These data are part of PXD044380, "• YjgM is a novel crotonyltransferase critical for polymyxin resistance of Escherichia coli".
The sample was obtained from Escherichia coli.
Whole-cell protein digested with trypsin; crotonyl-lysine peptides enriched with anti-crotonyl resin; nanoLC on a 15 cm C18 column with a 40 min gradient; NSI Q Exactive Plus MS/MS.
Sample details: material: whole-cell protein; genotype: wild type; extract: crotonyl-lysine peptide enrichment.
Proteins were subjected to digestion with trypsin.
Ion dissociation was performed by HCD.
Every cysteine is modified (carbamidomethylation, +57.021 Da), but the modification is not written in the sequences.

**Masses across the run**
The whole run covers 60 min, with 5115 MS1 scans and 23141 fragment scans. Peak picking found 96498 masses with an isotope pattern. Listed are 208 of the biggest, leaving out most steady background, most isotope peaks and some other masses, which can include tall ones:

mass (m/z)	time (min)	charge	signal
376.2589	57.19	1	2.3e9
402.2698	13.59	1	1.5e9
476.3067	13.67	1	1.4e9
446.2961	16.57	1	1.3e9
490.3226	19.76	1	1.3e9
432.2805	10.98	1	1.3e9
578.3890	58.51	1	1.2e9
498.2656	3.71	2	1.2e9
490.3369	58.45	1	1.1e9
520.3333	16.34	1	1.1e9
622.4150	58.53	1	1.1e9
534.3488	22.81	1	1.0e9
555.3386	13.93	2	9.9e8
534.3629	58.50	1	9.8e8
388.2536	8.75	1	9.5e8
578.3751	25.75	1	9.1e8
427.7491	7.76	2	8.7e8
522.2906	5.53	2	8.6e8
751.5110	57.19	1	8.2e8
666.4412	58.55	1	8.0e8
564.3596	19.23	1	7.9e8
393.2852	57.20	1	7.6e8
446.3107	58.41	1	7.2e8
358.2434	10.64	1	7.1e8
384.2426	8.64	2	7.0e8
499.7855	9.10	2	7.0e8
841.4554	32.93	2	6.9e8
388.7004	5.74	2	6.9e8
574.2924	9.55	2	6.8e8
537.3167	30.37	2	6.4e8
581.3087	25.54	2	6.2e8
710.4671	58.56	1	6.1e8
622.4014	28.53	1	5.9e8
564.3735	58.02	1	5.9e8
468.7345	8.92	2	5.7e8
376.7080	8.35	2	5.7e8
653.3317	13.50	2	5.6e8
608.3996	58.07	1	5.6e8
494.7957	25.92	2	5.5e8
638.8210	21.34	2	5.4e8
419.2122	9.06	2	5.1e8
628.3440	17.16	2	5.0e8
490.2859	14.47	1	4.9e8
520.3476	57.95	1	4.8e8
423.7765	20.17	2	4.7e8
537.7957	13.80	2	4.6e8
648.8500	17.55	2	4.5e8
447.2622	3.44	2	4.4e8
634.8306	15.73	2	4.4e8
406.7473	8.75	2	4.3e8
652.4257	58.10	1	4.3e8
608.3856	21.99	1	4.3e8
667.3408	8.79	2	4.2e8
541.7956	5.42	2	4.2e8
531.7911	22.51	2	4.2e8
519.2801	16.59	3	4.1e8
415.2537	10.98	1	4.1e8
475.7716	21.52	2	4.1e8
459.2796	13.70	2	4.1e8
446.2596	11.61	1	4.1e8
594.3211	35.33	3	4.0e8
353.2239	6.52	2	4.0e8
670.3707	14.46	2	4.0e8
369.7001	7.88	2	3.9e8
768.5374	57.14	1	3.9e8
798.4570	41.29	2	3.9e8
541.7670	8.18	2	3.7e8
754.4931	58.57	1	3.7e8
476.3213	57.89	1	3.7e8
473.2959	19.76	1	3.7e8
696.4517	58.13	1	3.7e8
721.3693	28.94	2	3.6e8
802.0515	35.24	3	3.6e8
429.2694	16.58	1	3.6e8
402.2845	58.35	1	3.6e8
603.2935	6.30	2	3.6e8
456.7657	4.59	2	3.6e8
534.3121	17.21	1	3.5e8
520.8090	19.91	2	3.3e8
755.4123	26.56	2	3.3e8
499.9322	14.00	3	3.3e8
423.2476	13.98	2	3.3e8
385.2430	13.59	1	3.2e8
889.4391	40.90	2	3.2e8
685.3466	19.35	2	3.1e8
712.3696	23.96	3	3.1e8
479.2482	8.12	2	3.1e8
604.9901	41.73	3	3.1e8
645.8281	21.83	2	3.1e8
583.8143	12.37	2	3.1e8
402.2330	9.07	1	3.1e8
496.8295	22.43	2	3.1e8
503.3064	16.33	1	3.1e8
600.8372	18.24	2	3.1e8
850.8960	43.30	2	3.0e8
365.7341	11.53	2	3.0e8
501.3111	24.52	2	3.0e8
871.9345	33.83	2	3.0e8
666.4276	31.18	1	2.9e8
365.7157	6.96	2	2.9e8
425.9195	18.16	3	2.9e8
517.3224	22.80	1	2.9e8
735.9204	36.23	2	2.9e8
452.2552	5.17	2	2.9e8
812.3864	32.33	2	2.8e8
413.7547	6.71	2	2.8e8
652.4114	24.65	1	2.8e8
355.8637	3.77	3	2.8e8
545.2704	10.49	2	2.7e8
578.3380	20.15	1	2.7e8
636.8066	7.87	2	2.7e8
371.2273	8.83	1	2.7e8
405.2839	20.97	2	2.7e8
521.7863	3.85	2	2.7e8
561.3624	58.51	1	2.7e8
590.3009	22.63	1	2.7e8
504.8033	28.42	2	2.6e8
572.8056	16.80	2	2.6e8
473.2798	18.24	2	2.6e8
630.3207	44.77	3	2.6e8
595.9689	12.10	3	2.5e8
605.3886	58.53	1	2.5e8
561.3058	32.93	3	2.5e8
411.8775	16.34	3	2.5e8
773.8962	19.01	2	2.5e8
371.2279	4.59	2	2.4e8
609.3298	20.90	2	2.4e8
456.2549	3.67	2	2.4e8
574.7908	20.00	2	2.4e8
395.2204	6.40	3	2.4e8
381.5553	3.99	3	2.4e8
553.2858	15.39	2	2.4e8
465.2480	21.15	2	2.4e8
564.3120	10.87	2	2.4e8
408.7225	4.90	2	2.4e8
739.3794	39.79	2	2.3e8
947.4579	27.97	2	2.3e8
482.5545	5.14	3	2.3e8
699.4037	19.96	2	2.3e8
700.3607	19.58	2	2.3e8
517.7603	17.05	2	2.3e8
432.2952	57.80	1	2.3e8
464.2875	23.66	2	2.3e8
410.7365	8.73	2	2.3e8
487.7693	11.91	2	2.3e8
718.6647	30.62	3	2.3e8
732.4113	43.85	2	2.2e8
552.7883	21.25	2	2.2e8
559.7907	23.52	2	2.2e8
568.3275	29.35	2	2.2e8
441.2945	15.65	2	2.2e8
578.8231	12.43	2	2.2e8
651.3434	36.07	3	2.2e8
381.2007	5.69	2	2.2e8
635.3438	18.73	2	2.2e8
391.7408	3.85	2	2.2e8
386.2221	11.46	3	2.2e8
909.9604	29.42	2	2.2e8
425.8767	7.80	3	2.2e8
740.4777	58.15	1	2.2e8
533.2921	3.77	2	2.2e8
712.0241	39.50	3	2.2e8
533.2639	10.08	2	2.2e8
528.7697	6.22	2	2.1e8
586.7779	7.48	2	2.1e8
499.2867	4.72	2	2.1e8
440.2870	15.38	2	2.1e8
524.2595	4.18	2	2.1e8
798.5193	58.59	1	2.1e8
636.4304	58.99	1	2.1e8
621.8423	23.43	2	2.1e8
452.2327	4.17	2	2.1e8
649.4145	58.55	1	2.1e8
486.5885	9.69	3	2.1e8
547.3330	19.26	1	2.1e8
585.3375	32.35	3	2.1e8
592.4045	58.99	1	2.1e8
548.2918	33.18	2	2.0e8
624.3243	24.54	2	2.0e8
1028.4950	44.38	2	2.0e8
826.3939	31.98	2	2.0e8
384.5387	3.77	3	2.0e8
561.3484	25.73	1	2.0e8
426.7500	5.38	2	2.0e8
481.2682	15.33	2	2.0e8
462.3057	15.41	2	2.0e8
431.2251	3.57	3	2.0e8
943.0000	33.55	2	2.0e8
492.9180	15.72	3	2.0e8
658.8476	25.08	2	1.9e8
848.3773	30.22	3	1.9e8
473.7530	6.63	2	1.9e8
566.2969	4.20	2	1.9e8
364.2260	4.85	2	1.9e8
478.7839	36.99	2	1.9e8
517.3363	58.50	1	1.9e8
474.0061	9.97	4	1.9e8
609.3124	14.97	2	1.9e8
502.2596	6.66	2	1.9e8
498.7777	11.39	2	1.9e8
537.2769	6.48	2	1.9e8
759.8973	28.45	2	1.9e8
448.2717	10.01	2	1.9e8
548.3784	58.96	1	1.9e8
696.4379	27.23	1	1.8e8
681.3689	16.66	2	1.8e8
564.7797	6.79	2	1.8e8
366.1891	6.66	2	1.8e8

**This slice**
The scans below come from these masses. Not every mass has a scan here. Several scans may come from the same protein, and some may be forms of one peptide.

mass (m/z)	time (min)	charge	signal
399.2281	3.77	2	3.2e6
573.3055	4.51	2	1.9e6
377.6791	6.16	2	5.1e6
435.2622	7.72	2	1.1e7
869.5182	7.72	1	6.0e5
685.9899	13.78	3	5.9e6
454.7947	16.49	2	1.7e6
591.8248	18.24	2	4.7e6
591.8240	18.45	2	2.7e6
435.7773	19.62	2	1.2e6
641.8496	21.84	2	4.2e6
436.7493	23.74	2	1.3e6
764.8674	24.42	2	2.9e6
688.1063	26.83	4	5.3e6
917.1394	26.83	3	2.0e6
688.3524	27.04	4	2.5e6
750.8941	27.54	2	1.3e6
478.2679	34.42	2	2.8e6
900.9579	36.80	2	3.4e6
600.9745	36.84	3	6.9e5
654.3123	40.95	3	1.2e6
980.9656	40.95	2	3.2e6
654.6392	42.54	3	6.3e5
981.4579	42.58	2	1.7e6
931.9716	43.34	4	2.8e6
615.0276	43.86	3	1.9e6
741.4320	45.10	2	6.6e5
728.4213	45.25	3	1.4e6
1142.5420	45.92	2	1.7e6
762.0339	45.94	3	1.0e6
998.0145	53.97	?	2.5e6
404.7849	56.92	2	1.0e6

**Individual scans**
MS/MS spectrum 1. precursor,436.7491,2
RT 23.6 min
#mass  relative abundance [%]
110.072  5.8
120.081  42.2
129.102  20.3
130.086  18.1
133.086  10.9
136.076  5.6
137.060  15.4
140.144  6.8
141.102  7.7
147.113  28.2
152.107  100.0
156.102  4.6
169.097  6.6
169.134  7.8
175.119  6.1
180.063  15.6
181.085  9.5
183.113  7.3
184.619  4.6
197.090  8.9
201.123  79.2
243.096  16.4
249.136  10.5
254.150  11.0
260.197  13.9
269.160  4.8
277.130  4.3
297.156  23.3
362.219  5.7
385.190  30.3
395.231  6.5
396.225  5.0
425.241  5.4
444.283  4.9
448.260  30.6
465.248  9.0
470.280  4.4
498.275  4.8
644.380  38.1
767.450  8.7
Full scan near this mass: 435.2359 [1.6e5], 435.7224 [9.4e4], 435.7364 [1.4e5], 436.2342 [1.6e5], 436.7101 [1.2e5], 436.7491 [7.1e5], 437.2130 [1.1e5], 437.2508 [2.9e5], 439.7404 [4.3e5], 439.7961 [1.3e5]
Match: DLK[Crotonyl]GMIK
Conf.: very strong, 99%
From: Lipid A biosynthesis lauroyltransferase (lpxL, P0ACV1)
Matched peaks:
- 129.102: y1-18
- 130.086: y1-17
- 147.113: y1
- 201.123: a2
- 260.197: y2
- 385.190: internal-K[Crotonyl]GM
- 425.241: b3
- 448.260: y4
- 498.275: internal-LK[Crotonyl]GM
- 644.380: y5

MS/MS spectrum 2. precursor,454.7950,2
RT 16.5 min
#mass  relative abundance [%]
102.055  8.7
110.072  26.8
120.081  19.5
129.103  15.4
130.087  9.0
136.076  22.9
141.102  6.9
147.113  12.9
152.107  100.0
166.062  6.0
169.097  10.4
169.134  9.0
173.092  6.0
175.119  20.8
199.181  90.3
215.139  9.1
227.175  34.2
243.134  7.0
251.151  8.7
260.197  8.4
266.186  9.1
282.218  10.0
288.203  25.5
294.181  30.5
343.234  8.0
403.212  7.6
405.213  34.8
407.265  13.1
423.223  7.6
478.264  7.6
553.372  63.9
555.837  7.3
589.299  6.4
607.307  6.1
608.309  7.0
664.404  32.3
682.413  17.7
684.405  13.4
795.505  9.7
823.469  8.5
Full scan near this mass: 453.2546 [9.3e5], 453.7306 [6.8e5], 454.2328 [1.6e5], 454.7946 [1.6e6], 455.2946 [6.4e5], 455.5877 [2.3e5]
Match: LLEPK[Crotonyl]IK
Conf.: strong, 95%
From: DNA-cytosine methyltransferase (dcm, P0AEE0)
Matched peaks:
- 102.055: immonium E
- 129.103: y1-18
- 130.087: y1-17
- 147.113: y1
- 199.181: a2
- 227.175: b2
- 260.197: y2
- 405.213: internal-EPK[Crotonyl]-18
- 407.265: internal-PK[Crotonyl]I
- 423.223: internal-EPK[Crotonyl]
- 553.372: y4
- 664.404: y5-18
- 682.413: y5
- 795.505: y6

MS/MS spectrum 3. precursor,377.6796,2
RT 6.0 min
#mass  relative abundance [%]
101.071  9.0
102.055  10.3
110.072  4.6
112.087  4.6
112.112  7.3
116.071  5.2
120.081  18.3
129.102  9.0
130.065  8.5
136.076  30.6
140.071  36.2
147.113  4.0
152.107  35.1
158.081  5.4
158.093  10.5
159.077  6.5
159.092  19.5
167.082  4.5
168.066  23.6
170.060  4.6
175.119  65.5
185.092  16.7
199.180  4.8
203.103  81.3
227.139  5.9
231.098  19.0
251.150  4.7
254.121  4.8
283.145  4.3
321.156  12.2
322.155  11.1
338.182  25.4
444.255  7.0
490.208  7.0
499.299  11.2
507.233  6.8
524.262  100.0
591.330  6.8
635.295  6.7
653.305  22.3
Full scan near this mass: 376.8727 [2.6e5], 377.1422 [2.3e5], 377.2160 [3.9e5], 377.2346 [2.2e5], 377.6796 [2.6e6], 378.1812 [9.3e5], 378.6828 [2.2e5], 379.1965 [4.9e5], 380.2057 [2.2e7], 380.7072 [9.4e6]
Match: unidentified

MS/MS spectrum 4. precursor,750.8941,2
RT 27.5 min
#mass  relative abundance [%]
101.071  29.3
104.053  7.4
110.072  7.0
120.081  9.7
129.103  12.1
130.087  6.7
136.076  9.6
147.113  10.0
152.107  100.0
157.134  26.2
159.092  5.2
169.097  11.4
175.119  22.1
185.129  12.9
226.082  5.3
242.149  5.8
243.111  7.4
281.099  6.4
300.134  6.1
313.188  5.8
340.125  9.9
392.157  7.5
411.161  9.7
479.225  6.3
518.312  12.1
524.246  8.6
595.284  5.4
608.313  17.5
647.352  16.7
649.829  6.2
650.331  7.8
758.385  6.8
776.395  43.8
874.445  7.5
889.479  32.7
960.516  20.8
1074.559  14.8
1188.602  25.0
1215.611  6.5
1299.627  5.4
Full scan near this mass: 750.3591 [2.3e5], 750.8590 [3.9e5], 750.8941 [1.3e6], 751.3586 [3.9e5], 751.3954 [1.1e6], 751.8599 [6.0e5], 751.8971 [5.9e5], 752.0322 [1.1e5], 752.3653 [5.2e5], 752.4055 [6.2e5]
Match: ALQNNAIEEFK[Crotonyl]R
Conf.: very strong, 99%
From: Chromosomal replication initiator protein DnaA (dnaA, Q8XBZ3)
Matched peaks:
- 101.071: immonium Q
- 120.081: immonium F
- 157.134: a2
- 175.119: y1
- 185.129: b2
- 242.149: internal-LQ
- 243.111: internal-QN
- 313.188: b3
- 518.312: y3
- 524.246: b5-17
- 595.284: b6-17
- 647.352: y4
- 649.829: y10-18^2+
- 650.331: y10-18^2+ iso1
- 758.385: y5-18
- 776.395: y5
- 889.479: y6
- 960.516: y7
- 1074.559: y8
- 1188.602: y9
- 1299.627: y10-17

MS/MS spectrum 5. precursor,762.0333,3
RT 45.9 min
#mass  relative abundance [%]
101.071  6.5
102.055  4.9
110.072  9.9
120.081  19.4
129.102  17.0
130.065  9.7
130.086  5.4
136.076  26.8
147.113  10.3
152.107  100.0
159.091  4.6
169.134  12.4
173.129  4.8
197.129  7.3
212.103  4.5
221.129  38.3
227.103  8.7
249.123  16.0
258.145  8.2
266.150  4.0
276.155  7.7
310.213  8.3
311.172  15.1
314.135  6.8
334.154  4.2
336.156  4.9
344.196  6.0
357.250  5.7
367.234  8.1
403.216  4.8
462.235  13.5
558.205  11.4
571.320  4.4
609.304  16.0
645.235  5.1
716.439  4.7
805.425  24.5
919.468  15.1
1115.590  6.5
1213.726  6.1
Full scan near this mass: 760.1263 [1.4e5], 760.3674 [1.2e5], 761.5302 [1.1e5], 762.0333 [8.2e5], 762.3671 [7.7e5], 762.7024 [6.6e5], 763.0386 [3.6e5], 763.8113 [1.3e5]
Match: TFSPESEDYLK[Crotonyl]NPVFWEK
Conf.: very strong, 99%
From: Class B acid phosphatase (aphA, P0AE22)
Matched peaks:
- 102.055: immonium E
- 120.081: immonium F
- 129.102: y1-18
- 130.086: y1-17
- 136.076: immonium Y
- 147.113: y1
- 159.091: immonium W
- 169.134: internal-PV-28
- 197.129: internal-PV
- 212.103: internal-NP
- 221.129: a2
- 227.103: internal-PE
- 249.123: b2
- 258.145: y2-18
- 276.155: y2
- 310.213: internal-LK[Crotonyl]
- 311.172: internal-K[Crotonyl]N
- 314.135: internal-SPE
- 334.154: internal-FW
- 336.156: b3
- 344.196: internal-PVF
- 403.216: y6^2+
- 462.235: y3
- 558.205: internal-PESED
- 609.304: y4
- 805.425: y6
- 919.468: y7
- 1115.590: y8

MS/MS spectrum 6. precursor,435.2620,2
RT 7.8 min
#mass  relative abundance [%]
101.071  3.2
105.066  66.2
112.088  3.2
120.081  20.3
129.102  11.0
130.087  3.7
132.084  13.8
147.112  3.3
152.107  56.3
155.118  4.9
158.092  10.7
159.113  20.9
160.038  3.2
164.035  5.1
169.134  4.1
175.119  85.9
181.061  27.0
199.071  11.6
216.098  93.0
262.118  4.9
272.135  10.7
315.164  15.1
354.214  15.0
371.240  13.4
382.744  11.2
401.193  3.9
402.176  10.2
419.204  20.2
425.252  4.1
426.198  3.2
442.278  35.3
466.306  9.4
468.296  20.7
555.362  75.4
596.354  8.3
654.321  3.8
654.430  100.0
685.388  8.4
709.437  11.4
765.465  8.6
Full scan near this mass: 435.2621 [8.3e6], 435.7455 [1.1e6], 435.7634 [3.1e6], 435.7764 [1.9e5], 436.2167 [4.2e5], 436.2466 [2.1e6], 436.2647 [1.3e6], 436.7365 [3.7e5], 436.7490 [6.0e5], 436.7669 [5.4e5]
Match: SQVLAK[Crotonyl]R
Conf.: very strong, 99%
From: UTP--glucose-1-phosphate uridylyltransferase (galF, P0AAB7)
Matched peaks:
- 101.071: immonium Q
- 112.088: immonium R-17
- 158.092: y1-17
- 175.119: y1
- 199.071: b2-17
- 216.098: b2
- 315.164: b3
- 354.214: y2-17
- 371.240: y2
- 425.252: y3-17
- 442.278: y3
- 555.362: y4
- 654.430: y5
- 765.465: y6-17

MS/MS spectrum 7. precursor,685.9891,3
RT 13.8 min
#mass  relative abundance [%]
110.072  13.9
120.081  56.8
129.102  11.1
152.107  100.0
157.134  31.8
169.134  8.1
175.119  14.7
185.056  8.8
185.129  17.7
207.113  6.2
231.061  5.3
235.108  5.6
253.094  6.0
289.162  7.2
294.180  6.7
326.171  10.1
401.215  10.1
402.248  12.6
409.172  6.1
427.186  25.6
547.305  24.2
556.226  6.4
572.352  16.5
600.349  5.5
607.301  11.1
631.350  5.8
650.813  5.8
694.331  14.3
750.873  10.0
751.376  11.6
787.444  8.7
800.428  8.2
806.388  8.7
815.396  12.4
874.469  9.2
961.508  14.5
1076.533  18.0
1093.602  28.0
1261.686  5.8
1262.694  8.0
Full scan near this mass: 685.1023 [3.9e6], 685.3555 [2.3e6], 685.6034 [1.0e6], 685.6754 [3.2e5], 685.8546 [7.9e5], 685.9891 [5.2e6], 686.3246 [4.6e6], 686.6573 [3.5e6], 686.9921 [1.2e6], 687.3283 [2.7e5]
Match: DDK[Crotonyl]EISSHDSSTNGLINR
Conf.: very strong, 99%
From: Glucose-6-phosphate isomerase (pgi, P0A6T2)
Matched peaks:
- 110.072: immonium H
- 175.119: y1
- 231.061: b2
- 289.162: y2
- 402.248: y3
- 409.172: b3-18
- 427.186: b3
- 556.226: b4
- 572.352: y5
- 607.301: y11^2+
- 650.813: y12^2+
- 694.331: y13^2+
- 750.873: y14^2+
- 751.376: y14^2+ iso1
- 787.444: y7
- 806.388: y15-18^2+
- 815.396: y15^2+
- 874.469: y8
- 961.508: y9
- 1076.533: y10

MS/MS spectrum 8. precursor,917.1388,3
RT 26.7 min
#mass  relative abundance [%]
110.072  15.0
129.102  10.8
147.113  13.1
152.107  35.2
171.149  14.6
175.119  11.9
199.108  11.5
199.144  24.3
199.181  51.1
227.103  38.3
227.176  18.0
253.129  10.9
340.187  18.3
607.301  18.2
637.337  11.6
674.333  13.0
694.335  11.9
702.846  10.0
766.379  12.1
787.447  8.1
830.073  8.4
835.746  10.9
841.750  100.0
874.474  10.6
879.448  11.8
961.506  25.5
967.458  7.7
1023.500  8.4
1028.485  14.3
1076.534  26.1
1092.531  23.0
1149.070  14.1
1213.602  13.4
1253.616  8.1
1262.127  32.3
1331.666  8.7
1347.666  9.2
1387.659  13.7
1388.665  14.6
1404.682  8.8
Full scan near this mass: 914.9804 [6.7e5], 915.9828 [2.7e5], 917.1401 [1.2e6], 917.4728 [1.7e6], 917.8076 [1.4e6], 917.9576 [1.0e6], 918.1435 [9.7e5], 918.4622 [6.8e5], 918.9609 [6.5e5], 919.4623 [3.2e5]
Compared with scan 7, the neutral mass is about 693.45 Da heavier. Shared peaks include scan 7's y1, y7, y8, y9, y10, y11^2+ and y13^2+.
Match: ILPELK[Crotonyl]DDKEISSHDSSTNGLINR
Conf.: weak, 60%
Other contenders: ILPELKDDK[Crotonyl]EISSHDSSTNGLINR (very weak, 30%)
The doubt is over which residue is modified.
From: Glucose-6-phosphate isomerase (pgi, P0A6T2)
Matched peaks, assuming the first:
- 110.072: immonium H
- 175.119: y1
- 199.108: internal-PE-28
- 199.181: a2
- 227.103: internal-PE
- 227.176: b2
- 340.187: internal-LPE
- 607.301: y11^2+
- 694.335: y13^2+
- 787.447: y7
- 841.750: y22^3+
- 874.474: y8
- 879.448: y16^2+
- 961.506: y9
- 1023.500: b18-18^2+
- 1076.534: y10
- 1092.531: y19^2+
- 1149.070: y20^2+
- 1213.602: y11
- 1253.616: y22-17^2+
- 1262.127: y22^2+
- 1387.659: y13
- 1388.665: y13 iso1

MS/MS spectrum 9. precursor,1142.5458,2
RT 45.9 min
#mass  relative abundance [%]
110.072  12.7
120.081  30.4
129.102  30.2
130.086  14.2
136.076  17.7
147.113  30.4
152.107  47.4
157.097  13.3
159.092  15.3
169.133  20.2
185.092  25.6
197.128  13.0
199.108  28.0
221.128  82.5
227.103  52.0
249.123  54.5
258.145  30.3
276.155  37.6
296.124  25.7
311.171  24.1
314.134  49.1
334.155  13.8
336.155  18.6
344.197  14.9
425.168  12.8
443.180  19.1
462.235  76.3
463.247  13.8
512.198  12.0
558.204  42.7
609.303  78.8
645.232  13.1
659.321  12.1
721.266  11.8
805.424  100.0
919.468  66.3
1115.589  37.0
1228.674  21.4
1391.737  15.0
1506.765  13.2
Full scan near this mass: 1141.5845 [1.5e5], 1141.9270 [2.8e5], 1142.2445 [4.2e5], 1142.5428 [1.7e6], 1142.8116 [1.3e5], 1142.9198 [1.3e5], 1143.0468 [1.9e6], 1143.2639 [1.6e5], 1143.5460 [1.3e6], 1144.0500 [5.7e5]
The same neutral mass as scan 5, at another charge and at about the same time. The peaks in common include that scan's b3, y1, y2, y3, y4, y6, y7 and y8.
Match: TFSPESEDYLK[Crotonyl]NPVFWEK
Conf.: very strong, 99%
From: Class B acid phosphatase (aphA, P0AE22)
Matched peaks:
- 120.081: immonium F
- 129.102: y1-18
- 130.086: y1-17
- 136.076: immonium Y
- 147.113: y1
- 157.097: internal-SP-28
- 159.092: immonium W
- 169.133: internal-PV-28
- 185.092: internal-SP
- 197.128: internal-PV
- 199.108: internal-PE-28
- 221.128: a2
- 227.103: internal-PE
- 249.123: b2
- 258.145: y2-18
- 276.155: y2
- 296.124: internal-SPE-18
- 311.171: internal-K[Crotonyl]N
- 314.134: internal-SPE
- 334.155: internal-FW
- 336.155: b3
- 344.197: internal-PVF
- 443.180: internal-PESE
- 462.235: y3
- 558.204: internal-PESED
- 609.303: y4
- 659.321: internal-PVFWE
- 721.266: internal-PESEDY
- 805.424: y6
- 919.468: y7
- 1115.589: y8
- 1228.674: y9
- 1391.737: y10
- 1506.765: y11

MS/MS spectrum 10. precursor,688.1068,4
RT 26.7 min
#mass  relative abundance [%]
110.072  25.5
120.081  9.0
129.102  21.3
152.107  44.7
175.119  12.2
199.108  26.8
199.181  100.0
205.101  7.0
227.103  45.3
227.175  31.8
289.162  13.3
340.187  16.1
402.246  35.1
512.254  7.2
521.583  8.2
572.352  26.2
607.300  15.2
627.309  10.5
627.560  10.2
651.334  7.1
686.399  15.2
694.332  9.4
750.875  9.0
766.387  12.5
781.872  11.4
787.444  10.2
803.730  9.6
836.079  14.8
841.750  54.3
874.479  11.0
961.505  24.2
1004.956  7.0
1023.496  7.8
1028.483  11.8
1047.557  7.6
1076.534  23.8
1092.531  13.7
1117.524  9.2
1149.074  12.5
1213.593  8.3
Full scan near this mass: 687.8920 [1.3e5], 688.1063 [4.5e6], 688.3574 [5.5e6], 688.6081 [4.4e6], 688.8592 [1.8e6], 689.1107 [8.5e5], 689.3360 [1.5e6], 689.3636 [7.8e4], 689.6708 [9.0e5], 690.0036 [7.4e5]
Against scan 7, the neutral mass is about 693.45 Da heavier. Recurring here: that scan's y5, y7, y8, y9, y10, y11^2+, y13^2+ and y14^2+.
Match: ILPELKDDK[Crotonyl]EISSHDSSTNGLINR
Conf.: moderate, 70%
Other contenders: ILPELK[Crotonyl]DDKEISSHDSSTNGLINR (very weak, 30%)
The doubt is over which residue is modified.
From: Glucose-6-phosphate isomerase (pgi, P0A6T2)
Matched peaks, assuming the first:
- 110.072: immonium H
- 175.119: y1
- 199.108: internal-PE-28
- 199.181: a2
- 227.103: internal-PE
- 227.175: b2
- 289.162: y2
- 340.187: internal-LPE
- 402.246: y3
- 572.352: y5
- 607.300: y11^2+
- 686.399: y6
- 694.332: y13^2+
- 750.875: y14^2+
- 766.387: y20^3+
- 787.444: y7
- 841.750: y22^3+
- 874.479: y8
- 961.505: y9
- 1028.483: y18^2+
- 1076.534: y10
- 1092.531: y19^2+
- 1149.074: y20^2+
- 1213.593: y11

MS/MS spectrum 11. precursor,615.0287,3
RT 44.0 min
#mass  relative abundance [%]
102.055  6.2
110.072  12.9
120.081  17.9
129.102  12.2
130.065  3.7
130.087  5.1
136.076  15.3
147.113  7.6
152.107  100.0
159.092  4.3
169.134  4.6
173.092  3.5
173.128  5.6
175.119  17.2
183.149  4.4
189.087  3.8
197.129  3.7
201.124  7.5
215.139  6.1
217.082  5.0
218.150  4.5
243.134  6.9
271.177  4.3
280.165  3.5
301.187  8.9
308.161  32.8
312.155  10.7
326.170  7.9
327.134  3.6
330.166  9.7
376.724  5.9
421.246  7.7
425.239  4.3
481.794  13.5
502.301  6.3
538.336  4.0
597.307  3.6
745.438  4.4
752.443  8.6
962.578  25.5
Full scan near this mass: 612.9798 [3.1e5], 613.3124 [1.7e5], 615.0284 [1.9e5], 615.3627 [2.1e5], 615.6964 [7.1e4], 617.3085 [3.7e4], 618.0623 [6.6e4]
Match: EK[Crotonyl]LESLLPLHLGQVAK
Conf.: strong, 90%
From: Siroheme synthase (cysG, P0AEA9)
Matched peaks:
- 102.055: a1
- 110.072: immonium H
- 129.102: y1-18
- 130.087: y1-17
- 147.113: y1
- 201.124: y2-17
- 218.150: y2
- 308.161: b2-18
- 312.155: internal-LES-18
- 326.170: b2
- 330.166: internal-LES
- 376.724: y7^2+
- 421.246: b3-18
- 481.794: y9^2+
- 502.301: y5
- 538.336: y10^2+
- 752.443: y7
- 962.578: y9

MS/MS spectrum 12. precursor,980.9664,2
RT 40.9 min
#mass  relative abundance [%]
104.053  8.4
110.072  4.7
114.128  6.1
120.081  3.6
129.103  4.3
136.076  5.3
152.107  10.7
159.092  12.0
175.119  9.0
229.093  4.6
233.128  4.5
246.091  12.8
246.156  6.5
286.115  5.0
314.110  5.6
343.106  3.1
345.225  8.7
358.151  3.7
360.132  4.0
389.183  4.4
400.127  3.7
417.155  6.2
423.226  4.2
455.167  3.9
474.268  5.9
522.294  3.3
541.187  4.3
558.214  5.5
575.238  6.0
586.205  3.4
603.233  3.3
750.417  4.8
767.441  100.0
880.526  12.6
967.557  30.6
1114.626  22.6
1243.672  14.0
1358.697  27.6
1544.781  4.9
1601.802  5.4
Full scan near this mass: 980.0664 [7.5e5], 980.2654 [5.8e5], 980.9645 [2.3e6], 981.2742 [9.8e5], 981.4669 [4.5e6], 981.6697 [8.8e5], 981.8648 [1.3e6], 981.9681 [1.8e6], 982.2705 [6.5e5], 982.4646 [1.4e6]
Match: MNNGWDEFSIPK[Crotonyl]EVAR
Conf.: very strong, 99%
From: Class B acid phosphatase (aphA, P0AE22)
Matched peaks:
- 104.053: immonium M
- 120.081: immonium F
- 159.092: immonium W
- 175.119: y1
- 229.093: internal-NN
- 246.091: b2
- 246.156: y2
- 286.115: internal-NNG
- 343.106: b3-17
- 345.225: y3
- 358.151: internal-NGW
- 360.132: b3
- 400.127: b4-17
- 417.155: b4
- 423.226: internal-PK[Crotonyl]E
- 474.268: y4
- 522.294: internal-PK[Crotonyl]EV
- 575.238: a5
- 586.205: b5-17
- 603.233: b5
- 750.417: y6-17
- 767.441: y6
- 880.526: y7
- 967.557: y8
- 1114.626: y9
- 1243.672: y10
- 1358.697: y11
- 1544.781: y12
- 1601.802: y13

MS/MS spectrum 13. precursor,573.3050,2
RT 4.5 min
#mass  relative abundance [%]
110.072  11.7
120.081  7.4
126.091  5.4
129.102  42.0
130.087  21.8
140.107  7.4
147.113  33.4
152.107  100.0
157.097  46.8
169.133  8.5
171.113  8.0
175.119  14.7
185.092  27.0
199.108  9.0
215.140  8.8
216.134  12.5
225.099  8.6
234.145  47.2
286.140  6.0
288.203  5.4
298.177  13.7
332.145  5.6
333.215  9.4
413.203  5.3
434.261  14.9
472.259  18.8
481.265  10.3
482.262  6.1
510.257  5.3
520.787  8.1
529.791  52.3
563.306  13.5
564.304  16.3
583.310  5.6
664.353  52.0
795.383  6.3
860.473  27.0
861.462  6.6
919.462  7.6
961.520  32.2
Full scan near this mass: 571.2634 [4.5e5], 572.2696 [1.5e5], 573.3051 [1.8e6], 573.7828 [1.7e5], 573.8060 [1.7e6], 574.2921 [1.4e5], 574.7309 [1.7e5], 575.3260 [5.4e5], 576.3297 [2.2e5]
Match: SPTK[Crotonyl]TETVSK
Conf.: very strong, 99%
From: Class B acid phosphatase (aphA, P0AE22)
Matched peaks:
- 129.102: y1-18
- 130.087: y1-17
- 147.113: y1
- 157.097: a2
- 171.113: internal-PT-28
- 185.092: b2
- 199.108: internal-PT
- 216.134: y2-18
- 234.145: y2
- 286.140: b3
- 298.177: internal-TK[Crotonyl]
- 332.145: internal-TET
- 333.215: y3
- 434.261: y4
- 472.259: y8-18^2+
- 481.265: y8^2+
- 482.262: b4
- 520.787: y9-18^2+
- 529.791: y9^2+
- 563.306: y5
- 564.304: p-18^2+
- 583.310: b5
- 664.353: y6
- 795.383: b7-18
- 860.473: y7
- 961.520: y8

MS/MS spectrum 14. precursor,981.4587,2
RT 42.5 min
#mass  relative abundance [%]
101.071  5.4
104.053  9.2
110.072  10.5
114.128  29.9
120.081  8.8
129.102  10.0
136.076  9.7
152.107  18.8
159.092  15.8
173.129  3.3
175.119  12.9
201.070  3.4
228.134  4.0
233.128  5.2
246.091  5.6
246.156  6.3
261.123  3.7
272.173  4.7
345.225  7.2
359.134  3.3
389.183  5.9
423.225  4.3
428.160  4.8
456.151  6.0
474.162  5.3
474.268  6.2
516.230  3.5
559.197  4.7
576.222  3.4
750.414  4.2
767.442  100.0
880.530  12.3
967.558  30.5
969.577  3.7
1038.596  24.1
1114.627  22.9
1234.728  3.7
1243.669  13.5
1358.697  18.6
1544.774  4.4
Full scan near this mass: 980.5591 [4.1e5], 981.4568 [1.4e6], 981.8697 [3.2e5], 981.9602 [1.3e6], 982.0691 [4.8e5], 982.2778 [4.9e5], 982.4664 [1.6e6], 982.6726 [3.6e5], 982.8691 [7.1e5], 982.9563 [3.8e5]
Against scan 12, this peptide measures about 0.98 Da heavier. The peaks in common include scan 12's y4, y6, y7, y8, y9, y10, y11 and y12.
Match: MNN[Deamidated]GWDEFSIPK[Crotonyl]EVAR
Conf.: strong, 85%
From: Class B acid phosphatase (aphA, P0AE22)
Matched peaks:
- 104.053: immonium M
- 120.081: immonium F
- 159.092: immonium W
- 175.119: y1
- 246.091: b2
- 246.156: y2
- 345.225: y3
- 359.134: internal-N[Deamidated]GW
- 423.225: internal-PK[Crotonyl]E
- 474.162: internal-N[Deamidated]GWD
- 474.268: y4
- 750.414: y6-17
- 767.442: y6
- 880.530: y7
- 967.558: y8
- 1114.627: y9
- 1243.669: y10
- 1358.697: y11
- 1544.774: y12

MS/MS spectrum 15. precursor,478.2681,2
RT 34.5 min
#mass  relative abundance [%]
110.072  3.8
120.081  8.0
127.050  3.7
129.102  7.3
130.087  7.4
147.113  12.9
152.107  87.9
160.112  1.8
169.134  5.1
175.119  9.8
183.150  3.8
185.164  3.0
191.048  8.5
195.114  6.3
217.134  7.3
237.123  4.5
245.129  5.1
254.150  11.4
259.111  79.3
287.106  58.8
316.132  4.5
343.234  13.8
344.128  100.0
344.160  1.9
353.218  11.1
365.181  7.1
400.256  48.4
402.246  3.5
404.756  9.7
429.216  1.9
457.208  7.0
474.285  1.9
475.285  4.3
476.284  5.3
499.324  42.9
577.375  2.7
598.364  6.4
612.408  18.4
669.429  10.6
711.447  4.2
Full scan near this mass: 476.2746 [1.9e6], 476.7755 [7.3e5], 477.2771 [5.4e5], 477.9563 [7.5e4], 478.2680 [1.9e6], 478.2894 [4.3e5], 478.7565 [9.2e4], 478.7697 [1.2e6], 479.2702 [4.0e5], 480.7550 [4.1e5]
Match: none found

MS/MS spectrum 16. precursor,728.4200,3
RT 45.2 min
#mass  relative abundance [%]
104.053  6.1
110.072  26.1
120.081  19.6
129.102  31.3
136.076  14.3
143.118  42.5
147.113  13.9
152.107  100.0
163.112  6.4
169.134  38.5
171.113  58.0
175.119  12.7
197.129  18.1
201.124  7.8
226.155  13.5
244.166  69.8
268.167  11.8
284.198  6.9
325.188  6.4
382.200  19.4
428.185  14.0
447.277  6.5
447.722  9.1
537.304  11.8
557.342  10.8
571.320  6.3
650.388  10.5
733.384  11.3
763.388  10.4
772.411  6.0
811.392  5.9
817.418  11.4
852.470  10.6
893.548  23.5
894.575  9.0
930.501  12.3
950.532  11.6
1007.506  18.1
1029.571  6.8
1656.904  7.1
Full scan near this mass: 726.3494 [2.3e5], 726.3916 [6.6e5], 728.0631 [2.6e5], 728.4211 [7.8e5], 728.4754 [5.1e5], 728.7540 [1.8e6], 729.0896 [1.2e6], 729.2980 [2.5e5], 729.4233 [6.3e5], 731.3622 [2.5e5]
Match: AVIPVAGLGMHMLPATK[Crotonyl]AIPK
Conf.: strong, 90%
From: UTP--glucose-1-phosphate uridylyltransferase (galF, P0AAB7)
Matched peaks:
- 104.053: immonium M
- 110.072: immonium H
- 129.102: y1-18
- 143.118: a2
- 147.113: y1
- 171.113: b2
- 226.155: y2-18
- 244.166: y2
- 268.167: internal-PVA
- 284.198: b3
- 325.188: internal-PVAG
- 447.277: y8^2+
- 537.304: internal-PATK[Crotonyl]A
- 650.388: internal-PATK[Crotonyl]AI
- 852.470: y16^2+
- 893.548: y8
- 950.532: y18^2+

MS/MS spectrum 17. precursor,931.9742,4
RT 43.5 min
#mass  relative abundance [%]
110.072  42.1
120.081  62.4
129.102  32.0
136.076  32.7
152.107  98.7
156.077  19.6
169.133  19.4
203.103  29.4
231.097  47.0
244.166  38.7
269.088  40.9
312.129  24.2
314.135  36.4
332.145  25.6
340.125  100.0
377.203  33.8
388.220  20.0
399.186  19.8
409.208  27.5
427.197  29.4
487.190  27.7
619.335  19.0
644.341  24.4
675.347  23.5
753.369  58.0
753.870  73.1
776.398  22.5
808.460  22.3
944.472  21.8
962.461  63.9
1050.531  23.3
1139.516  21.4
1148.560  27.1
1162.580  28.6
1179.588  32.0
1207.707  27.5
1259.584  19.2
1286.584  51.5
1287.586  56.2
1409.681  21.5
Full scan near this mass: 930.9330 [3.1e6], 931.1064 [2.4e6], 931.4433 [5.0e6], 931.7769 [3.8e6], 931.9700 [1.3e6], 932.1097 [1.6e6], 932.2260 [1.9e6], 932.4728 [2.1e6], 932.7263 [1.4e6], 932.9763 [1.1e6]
Match: TETVSK[Crotonyl]TLADNFHIPATNMNPVIFAGDKPGQNTK
Conf.: weak, 60%
From: Class B acid phosphatase (aphA, P0AE22), if the peptide is right
Matched peaks:
- 110.072: immonium H
- 120.081: immonium F
- 129.102: y1-18
- 203.103: a2
- 231.097: b2
- 314.135: b3-18
- 332.145: b3
- 644.341: y6
- 944.472: y9
- 1050.531: y20^2+
- 1162.580: y11
Likely co-fragmented peptide: TDTFLFHYNFPPYSVGETGMVGSPK, 3+, precursor 931.11. Ions: y2 244.166, y4 388.220, y7 675.347, y8 776.398, y10 962.461, b9 1139.516, y12 1148.560, b10 1286.584

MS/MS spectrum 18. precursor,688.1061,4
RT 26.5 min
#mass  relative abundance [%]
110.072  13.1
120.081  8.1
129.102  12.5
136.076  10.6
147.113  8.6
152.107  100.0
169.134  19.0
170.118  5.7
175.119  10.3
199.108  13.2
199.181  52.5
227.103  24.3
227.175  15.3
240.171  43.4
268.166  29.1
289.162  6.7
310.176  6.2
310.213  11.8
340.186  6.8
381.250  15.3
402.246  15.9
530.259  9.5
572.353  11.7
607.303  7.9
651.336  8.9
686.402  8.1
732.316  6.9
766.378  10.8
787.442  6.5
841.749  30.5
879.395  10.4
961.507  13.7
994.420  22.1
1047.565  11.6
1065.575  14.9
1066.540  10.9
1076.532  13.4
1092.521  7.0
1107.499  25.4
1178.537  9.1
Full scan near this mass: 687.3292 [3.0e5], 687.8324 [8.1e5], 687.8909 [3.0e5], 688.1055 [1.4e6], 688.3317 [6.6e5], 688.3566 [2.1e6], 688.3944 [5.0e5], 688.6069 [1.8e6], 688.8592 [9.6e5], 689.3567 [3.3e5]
Relative to scan 7, the neutral mass is about 693.45 Da heavier. Recurring here: scan 7's y1, y2, y3, y5, y7, y9, y10 and y11^2+.
Match: ILPELK[Crotonyl]DDKEISSHDSSTNGLINR
Conf.: moderate, 65%
Other contenders: ILPELKDDK[Crotonyl]EISSHDSSTNGLINR (very weak, 30%)
The doubt is over which residue is modified.
From: Glucose-6-phosphate isomerase (pgi, P0A6T2)
Matched peaks, assuming the first:
- 110.072: immonium H
- 175.119: y1
- 199.181: a2
- 227.175: b2
- 289.162: y2
- 340.186: internal-LPE
- 402.246: y3
- 530.259: y10-17^2+
- 572.353: y5
- 607.303: y11^2+
- 651.336: internal-PELK[Crotonyl]D
- 686.402: y6
- 766.378: y20^3+
- 787.442: y7
- 841.749: y22^3+
- 961.507: y9
- 1076.532: y10
- 1092.521: y19^2+

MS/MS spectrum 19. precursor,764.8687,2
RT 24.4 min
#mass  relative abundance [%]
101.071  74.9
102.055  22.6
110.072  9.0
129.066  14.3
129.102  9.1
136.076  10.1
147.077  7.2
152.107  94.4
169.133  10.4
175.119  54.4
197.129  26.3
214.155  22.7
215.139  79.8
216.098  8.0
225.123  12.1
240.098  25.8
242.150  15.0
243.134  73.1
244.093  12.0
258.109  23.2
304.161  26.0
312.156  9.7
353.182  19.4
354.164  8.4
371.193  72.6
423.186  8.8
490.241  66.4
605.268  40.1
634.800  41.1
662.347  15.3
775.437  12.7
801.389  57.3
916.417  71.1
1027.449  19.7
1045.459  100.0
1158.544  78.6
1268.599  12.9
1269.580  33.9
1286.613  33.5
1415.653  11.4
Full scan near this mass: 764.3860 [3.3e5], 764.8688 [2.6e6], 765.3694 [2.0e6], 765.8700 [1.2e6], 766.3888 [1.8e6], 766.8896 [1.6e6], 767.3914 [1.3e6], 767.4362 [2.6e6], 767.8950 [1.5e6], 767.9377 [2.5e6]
Match: IEQLEDK[Crotonyl]DWER
Conf.: very strong, 99%
From: Ribosomal protein L11 methyltransferase (prmA, P0A8T3)
Matched peaks:
- 101.071: immonium Q
- 102.055: immonium E
- 175.119: y1
- 214.155: internal-QL-28
- 215.139: a2
- 225.123: b2-18
- 240.098: internal-EQ-18
- 242.150: internal-QL
- 243.134: b2
- 258.109: internal-EQ
- 304.161: y2
- 312.156: internal-DK[Crotonyl]
- 353.182: b3-18
- 354.164: b3-17
- 371.193: b3
- 490.241: y3
- 605.268: y4
- 634.800: y9-18^2+
- 801.389: y5
- 916.417: y6
- 1027.449: y7-18
- 1045.459: y7
- 1158.544: y8
- 1268.599: y9-18
- 1269.580: y9-17
- 1286.613: y9
- 1415.653: y10

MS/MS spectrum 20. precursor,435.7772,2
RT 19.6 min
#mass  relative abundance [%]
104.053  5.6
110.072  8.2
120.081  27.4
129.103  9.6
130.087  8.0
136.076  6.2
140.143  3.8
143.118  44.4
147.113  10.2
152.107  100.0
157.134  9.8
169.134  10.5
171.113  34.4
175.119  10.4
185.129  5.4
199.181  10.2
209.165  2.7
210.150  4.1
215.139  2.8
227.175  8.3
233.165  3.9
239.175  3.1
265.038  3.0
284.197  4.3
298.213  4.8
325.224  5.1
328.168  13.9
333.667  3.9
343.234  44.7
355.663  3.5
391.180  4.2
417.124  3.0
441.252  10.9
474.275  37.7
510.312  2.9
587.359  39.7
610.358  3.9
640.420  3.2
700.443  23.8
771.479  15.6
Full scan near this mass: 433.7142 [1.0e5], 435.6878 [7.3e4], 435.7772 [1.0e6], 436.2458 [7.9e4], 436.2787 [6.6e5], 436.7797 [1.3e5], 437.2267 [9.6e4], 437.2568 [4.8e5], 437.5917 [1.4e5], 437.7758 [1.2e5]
Match: VAILMK[Crotonyl]K
Conf.: very strong, 99%
From: Chromosomal replication initiator protein DnaA (dnaA, Q8XBZ3)
Matched peaks:
- 104.053: immonium M
- 129.103: y1-18
- 130.087: y1-17
- 143.118: a2
- 147.113: y1
- 157.134: internal-AI-28
- 171.113: b2
- 185.129: internal-AI
- 199.181: internal-IL-28
- 227.175: internal-IL
- 284.197: b3
- 298.213: internal-AIL
- 325.224: y2-18
- 328.168: internal-MK[Crotonyl]
- 343.234: y2
- 441.252: internal-LMK[Crotonyl]
- 474.275: y3
- 510.312: b5-18
- 587.359: y4
- 700.443: y5
- 771.479: y6

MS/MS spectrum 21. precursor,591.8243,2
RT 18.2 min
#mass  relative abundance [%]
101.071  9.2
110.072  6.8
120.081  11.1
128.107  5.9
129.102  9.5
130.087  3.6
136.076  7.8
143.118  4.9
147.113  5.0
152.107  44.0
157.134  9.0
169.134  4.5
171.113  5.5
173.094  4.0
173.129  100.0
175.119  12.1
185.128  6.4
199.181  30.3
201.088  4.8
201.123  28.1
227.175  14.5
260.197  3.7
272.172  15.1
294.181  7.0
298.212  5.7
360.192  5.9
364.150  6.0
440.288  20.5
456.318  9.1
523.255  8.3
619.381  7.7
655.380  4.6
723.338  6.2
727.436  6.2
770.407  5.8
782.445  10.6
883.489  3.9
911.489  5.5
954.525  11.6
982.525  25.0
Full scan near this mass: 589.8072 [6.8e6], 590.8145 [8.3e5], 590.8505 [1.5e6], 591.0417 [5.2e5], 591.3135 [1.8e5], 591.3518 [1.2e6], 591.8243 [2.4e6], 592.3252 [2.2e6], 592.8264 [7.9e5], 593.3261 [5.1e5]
Match: TVAEYYK[Crotonyl]IK
Conf.: very strong, 99%
From: Chromosomal replication initiator protein DnaA (dnaA, Q8XBZ3)
Matched peaks:
- 129.102: y1-18
- 130.087: y1-17
- 136.076: immonium Y
- 143.118: internal-VA-28
- 147.113: y1
- 171.113: internal-VA
- 173.129: a2
- 201.088: internal-AE
- 201.123: b2
- 260.197: y2
- 360.192: internal-YK[Crotonyl]
- 364.150: internal-AEY
- 456.318: y3
- 523.255: internal-YYK[Crotonyl]
- 619.381: y4
- 782.445: y5
- 911.489: y6
- 982.525: y7

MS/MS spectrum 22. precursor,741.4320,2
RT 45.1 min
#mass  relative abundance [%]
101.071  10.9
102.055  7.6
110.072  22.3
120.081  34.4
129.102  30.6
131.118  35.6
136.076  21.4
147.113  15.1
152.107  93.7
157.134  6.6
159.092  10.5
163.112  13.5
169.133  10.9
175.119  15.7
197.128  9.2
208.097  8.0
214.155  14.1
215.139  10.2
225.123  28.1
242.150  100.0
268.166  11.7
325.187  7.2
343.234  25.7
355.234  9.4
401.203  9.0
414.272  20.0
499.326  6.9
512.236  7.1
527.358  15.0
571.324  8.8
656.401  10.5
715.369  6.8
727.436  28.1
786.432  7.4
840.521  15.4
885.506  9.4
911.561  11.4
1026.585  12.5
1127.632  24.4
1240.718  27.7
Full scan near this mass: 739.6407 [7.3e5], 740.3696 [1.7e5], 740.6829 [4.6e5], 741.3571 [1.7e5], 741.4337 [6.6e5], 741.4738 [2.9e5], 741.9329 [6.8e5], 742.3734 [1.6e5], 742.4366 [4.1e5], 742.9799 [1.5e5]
Match: IQLTDAIAELAK[Crotonyl]K
Conf.: very strong, 98%
From: UTP--glucose-1-phosphate uridylyltransferase (galF, P0AAB7)
Matched peaks:
- 101.071: immonium Q
- 102.055: immonium E
- 129.102: y1-18
- 147.113: y1
- 197.128: internal-LT-18
- 214.155: a2
- 215.139: internal-LT
- 225.123: b2-17
- 242.150: b2
- 268.166: internal-AK[Crotonyl]
- 343.234: y2
- 355.234: b3
- 401.203: internal-LTDA
- 414.272: y3
- 527.358: y4
- 656.401: y5
- 727.436: y6
- 840.521: y7
- 911.561: y8
- 1026.585: y9
- 1127.632: y10
- 1240.718: y11

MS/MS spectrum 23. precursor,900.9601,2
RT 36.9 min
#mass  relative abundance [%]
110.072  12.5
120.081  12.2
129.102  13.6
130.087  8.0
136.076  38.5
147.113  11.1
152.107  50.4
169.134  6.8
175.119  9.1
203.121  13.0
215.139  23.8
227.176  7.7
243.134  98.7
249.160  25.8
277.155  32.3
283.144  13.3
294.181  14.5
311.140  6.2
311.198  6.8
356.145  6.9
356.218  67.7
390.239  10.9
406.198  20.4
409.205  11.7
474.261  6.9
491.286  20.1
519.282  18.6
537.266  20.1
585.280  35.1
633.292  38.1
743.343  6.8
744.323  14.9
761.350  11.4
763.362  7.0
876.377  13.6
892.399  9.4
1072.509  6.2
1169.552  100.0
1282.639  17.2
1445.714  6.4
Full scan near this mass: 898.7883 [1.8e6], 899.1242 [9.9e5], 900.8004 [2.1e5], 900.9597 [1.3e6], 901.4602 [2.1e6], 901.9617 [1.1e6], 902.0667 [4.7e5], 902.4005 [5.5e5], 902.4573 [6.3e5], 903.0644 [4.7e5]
Match: LELYLPK[Crotonyl]DQPEEMK
Conf.: very strong, 99%
From: Ribosomal protein L11 methyltransferase (prmA, P0A8T3)
Matched peaks:
- 129.102: y1-18
- 130.087: y1-17
- 136.076: immonium Y
- 147.113: y1
- 215.139: a2
- 243.134: b2
- 249.160: internal-LY-28
- 277.155: internal-LY
- 294.181: internal-PK[Crotonyl]
- 356.145: internal-PEE
- 356.218: b3
- 390.239: internal-LYL
- 406.198: internal-ELY
- 491.286: a4
- 519.282: b4
- 537.266: internal-PK[Crotonyl]DQ
- 585.280: y9^2+
- 633.292: y5
- 743.343: y6-18
- 744.323: y6-17
- 761.350: y6
- 763.362: internal-PK[Crotonyl]DQPE
- 876.377: y7
- 1169.552: y9
- 1282.639: y10

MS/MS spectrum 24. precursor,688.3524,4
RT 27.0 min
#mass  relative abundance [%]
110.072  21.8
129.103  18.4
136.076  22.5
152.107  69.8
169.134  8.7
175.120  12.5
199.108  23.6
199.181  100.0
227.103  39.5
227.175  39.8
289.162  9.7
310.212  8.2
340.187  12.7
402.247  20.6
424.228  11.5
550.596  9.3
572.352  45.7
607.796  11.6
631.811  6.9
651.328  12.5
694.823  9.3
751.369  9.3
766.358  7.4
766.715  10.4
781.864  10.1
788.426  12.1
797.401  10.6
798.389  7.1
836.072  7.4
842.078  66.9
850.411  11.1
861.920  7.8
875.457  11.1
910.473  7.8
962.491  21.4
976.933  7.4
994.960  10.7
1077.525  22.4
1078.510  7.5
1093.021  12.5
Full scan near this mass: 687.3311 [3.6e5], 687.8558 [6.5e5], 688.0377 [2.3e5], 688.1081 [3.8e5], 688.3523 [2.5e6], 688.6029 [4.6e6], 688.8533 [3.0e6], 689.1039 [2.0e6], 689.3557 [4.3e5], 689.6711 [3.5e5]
Match: ILPELK[Crotonyl]DDKEISSHDSSTN[Deamidated]GLINR
Conf.: weak, 40%
From: Glucose-6-phosphate isomerase (pgi, P0A6T2), if the peptide is right
Matched peaks:
- 110.072: immonium H
- 175.120: y1
- 199.108: internal-PE-28
- 199.181: a2
- 227.103: internal-PE
- 227.175: b2
- 289.162: y2
- 310.212: internal-LK[Crotonyl]
- 340.187: internal-LPE
- 402.247: y3
- 572.352: y5
- 607.796: y11^2+
- 631.811: y22^4+
- 694.823: y13^2+
- 751.369: y14^2+
- 766.358: internal-PELK[Crotonyl]DD
- 766.715: y20^3+
- 788.426: y7
- 842.078: y22^3+
- 875.457: y8
- 962.491: y9
- 994.960: y18^2+
- 1077.525: y10
- 1093.021: y19^2+

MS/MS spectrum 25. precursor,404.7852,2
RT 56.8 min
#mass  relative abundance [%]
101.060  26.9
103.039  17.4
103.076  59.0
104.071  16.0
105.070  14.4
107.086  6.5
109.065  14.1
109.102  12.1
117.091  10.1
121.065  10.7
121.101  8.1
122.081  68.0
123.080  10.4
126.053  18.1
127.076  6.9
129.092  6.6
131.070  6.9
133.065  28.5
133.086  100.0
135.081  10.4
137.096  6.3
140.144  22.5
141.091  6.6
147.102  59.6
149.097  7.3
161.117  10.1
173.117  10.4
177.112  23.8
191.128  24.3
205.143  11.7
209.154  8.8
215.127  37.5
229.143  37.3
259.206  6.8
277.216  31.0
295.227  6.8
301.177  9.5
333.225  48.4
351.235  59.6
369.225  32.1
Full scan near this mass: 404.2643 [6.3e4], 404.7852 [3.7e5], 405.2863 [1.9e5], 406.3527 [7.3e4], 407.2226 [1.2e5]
Match: not identified

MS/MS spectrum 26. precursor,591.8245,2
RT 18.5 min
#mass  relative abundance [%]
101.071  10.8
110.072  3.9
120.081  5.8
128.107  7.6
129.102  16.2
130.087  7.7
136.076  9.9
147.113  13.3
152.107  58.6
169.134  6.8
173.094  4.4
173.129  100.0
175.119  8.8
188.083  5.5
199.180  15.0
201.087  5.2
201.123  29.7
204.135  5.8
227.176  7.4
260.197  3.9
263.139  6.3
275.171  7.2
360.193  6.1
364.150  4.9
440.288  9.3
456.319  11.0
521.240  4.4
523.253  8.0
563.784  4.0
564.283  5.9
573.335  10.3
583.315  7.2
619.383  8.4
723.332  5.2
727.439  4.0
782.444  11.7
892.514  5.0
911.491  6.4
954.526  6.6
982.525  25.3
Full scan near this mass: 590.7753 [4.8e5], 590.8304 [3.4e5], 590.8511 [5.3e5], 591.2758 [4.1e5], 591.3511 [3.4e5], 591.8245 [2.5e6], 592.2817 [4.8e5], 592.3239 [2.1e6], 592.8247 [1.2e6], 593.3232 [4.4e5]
The same precursor as scan 21 and at about the same time. The peaks in common include scan 21's b2, y1, y2, y3, y4, y5, y6 and y7.
Match: TVAEYYK[Crotonyl]IK
Conf.: very strong, 99%
From: Chromosomal replication initiator protein DnaA (dnaA, Q8XBZ3)
Matched peaks:
- 129.102: y1-18
- 130.087: y1-17
- 136.076: immonium Y
- 147.113: y1
- 173.129: a2
- 201.087: internal-AE
- 201.123: b2
- 260.197: y2
- 360.193: internal-YK[Crotonyl]
- 364.150: internal-AEY
- 456.319: y3
- 523.253: internal-YYK[Crotonyl]
- 583.315: p-17^2+
- 619.383: y4
- 782.444: y5
- 911.491: y6
- 982.525: y7

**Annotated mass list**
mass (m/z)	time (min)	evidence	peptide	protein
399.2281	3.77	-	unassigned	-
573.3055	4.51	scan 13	SPTK[Crotonyl]TETVSK	aphA
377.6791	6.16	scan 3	unassigned	-
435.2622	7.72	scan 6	SQVLAK[Crotonyl]R	galF
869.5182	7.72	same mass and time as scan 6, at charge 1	SQVLAK[Crotonyl]R	galF
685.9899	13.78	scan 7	DDK[Crotonyl]EISSHDSSTNGLINR	pgi
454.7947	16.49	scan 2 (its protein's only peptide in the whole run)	LLEPK[Crotonyl]IK	dcm (rests on one peptide)
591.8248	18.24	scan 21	TVAEYYK[Crotonyl]IK	dnaA
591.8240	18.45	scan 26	TVAEYYK[Crotonyl]IK	dnaA
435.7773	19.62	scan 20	VAILMK[Crotonyl]K	dnaA
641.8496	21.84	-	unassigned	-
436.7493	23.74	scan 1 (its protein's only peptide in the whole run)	DLK[Crotonyl]GMIK	lpxL (rests on one peptide)
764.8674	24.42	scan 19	IEQLEDK[Crotonyl]DWER	prmA
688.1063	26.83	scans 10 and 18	ILPELKDDK[Crotonyl]EISSHDSSTNGLINR (site uncertain)	pgi
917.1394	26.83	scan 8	ILPELK[Crotonyl]DDKEISSHDSSTNGLINR (site uncertain)	pgi
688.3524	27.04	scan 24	ILPELK[Crotonyl]DDKEISSHDSSTN[Deamidated]GLINR (only a guess)	pgi, if the peptide is right
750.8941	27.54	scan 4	ALQNNAIEEFK[Crotonyl]R	dnaA
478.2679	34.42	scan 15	unassigned	-
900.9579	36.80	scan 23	LELYLPK[Crotonyl]DQPEEMK	prmA
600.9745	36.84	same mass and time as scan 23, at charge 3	LELYLPK[Crotonyl]DQPEEMK	prmA
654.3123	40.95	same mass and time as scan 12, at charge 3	MNNGWDEFSIPK[Crotonyl]EVAR	aphA
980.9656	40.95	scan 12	MNNGWDEFSIPK[Crotonyl]EVAR	aphA
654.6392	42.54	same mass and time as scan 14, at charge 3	MNN[Deamidated]GWDEFSIPK[Crotonyl]EVAR	aphA
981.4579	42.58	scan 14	MNN[Deamidated]GWDEFSIPK[Crotonyl]EVAR	aphA
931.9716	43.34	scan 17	TETVSK[Crotonyl]TLADNFHIPATNMNPVIFAGDKPGQNTK (uncertain)	aphA, if the peptide is right
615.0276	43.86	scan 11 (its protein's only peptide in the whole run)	EK[Crotonyl]LESLLPLHLGQVAK	cysG (rests on one peptide)
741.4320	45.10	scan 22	IQLTDAIAELAK[Crotonyl]K	galF
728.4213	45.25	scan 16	AVIPVAGLGMHMLPATK[Crotonyl]AIPK	galF
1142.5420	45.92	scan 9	TFSPESEDYLK[Crotonyl]NPVFWEK	aphA
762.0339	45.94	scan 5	TFSPESEDYLK[Crotonyl]NPVFWEK	aphA
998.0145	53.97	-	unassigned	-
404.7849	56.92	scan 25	unassigned	-

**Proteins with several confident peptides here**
- Scans 4, 20, 21 and 26: 3 peptides of Chromosomal replication initiator protein DnaA (dnaA, Q8XBZ3). These scans cover residues 213-224, 303-309 and 382-390 of its 467 residues.
- Scans 5, 9, 12, 13 and 14: 3 peptides of Class B acid phosphatase (aphA, P0AE22). These scans cover residues 87-120 and 140-149 of its 237 residues. Scan 17 may belong here too.
- Scans 6, 16 and 22: 3 peptides of UTP--glucose-1-phosphate uridylyltransferase (galF, P0AAB7). These scans cover residues 6-26, 160-166 and 236-248 of its 297 residues.
- Scans 7, 8, 10 and 18: 2 peptides of Glucose-6-phosphate isomerase (pgi, P0A6T2). These scans cover residues 520-543 of its 549 residues. Scan 24 may belong here too.
- Scans 19 and 23: 2 peptides of Ribosomal protein L11 methyltransferase (prmA, P0A8T3). These scans cover residues 87-97 and 210-223 of its 293 residues.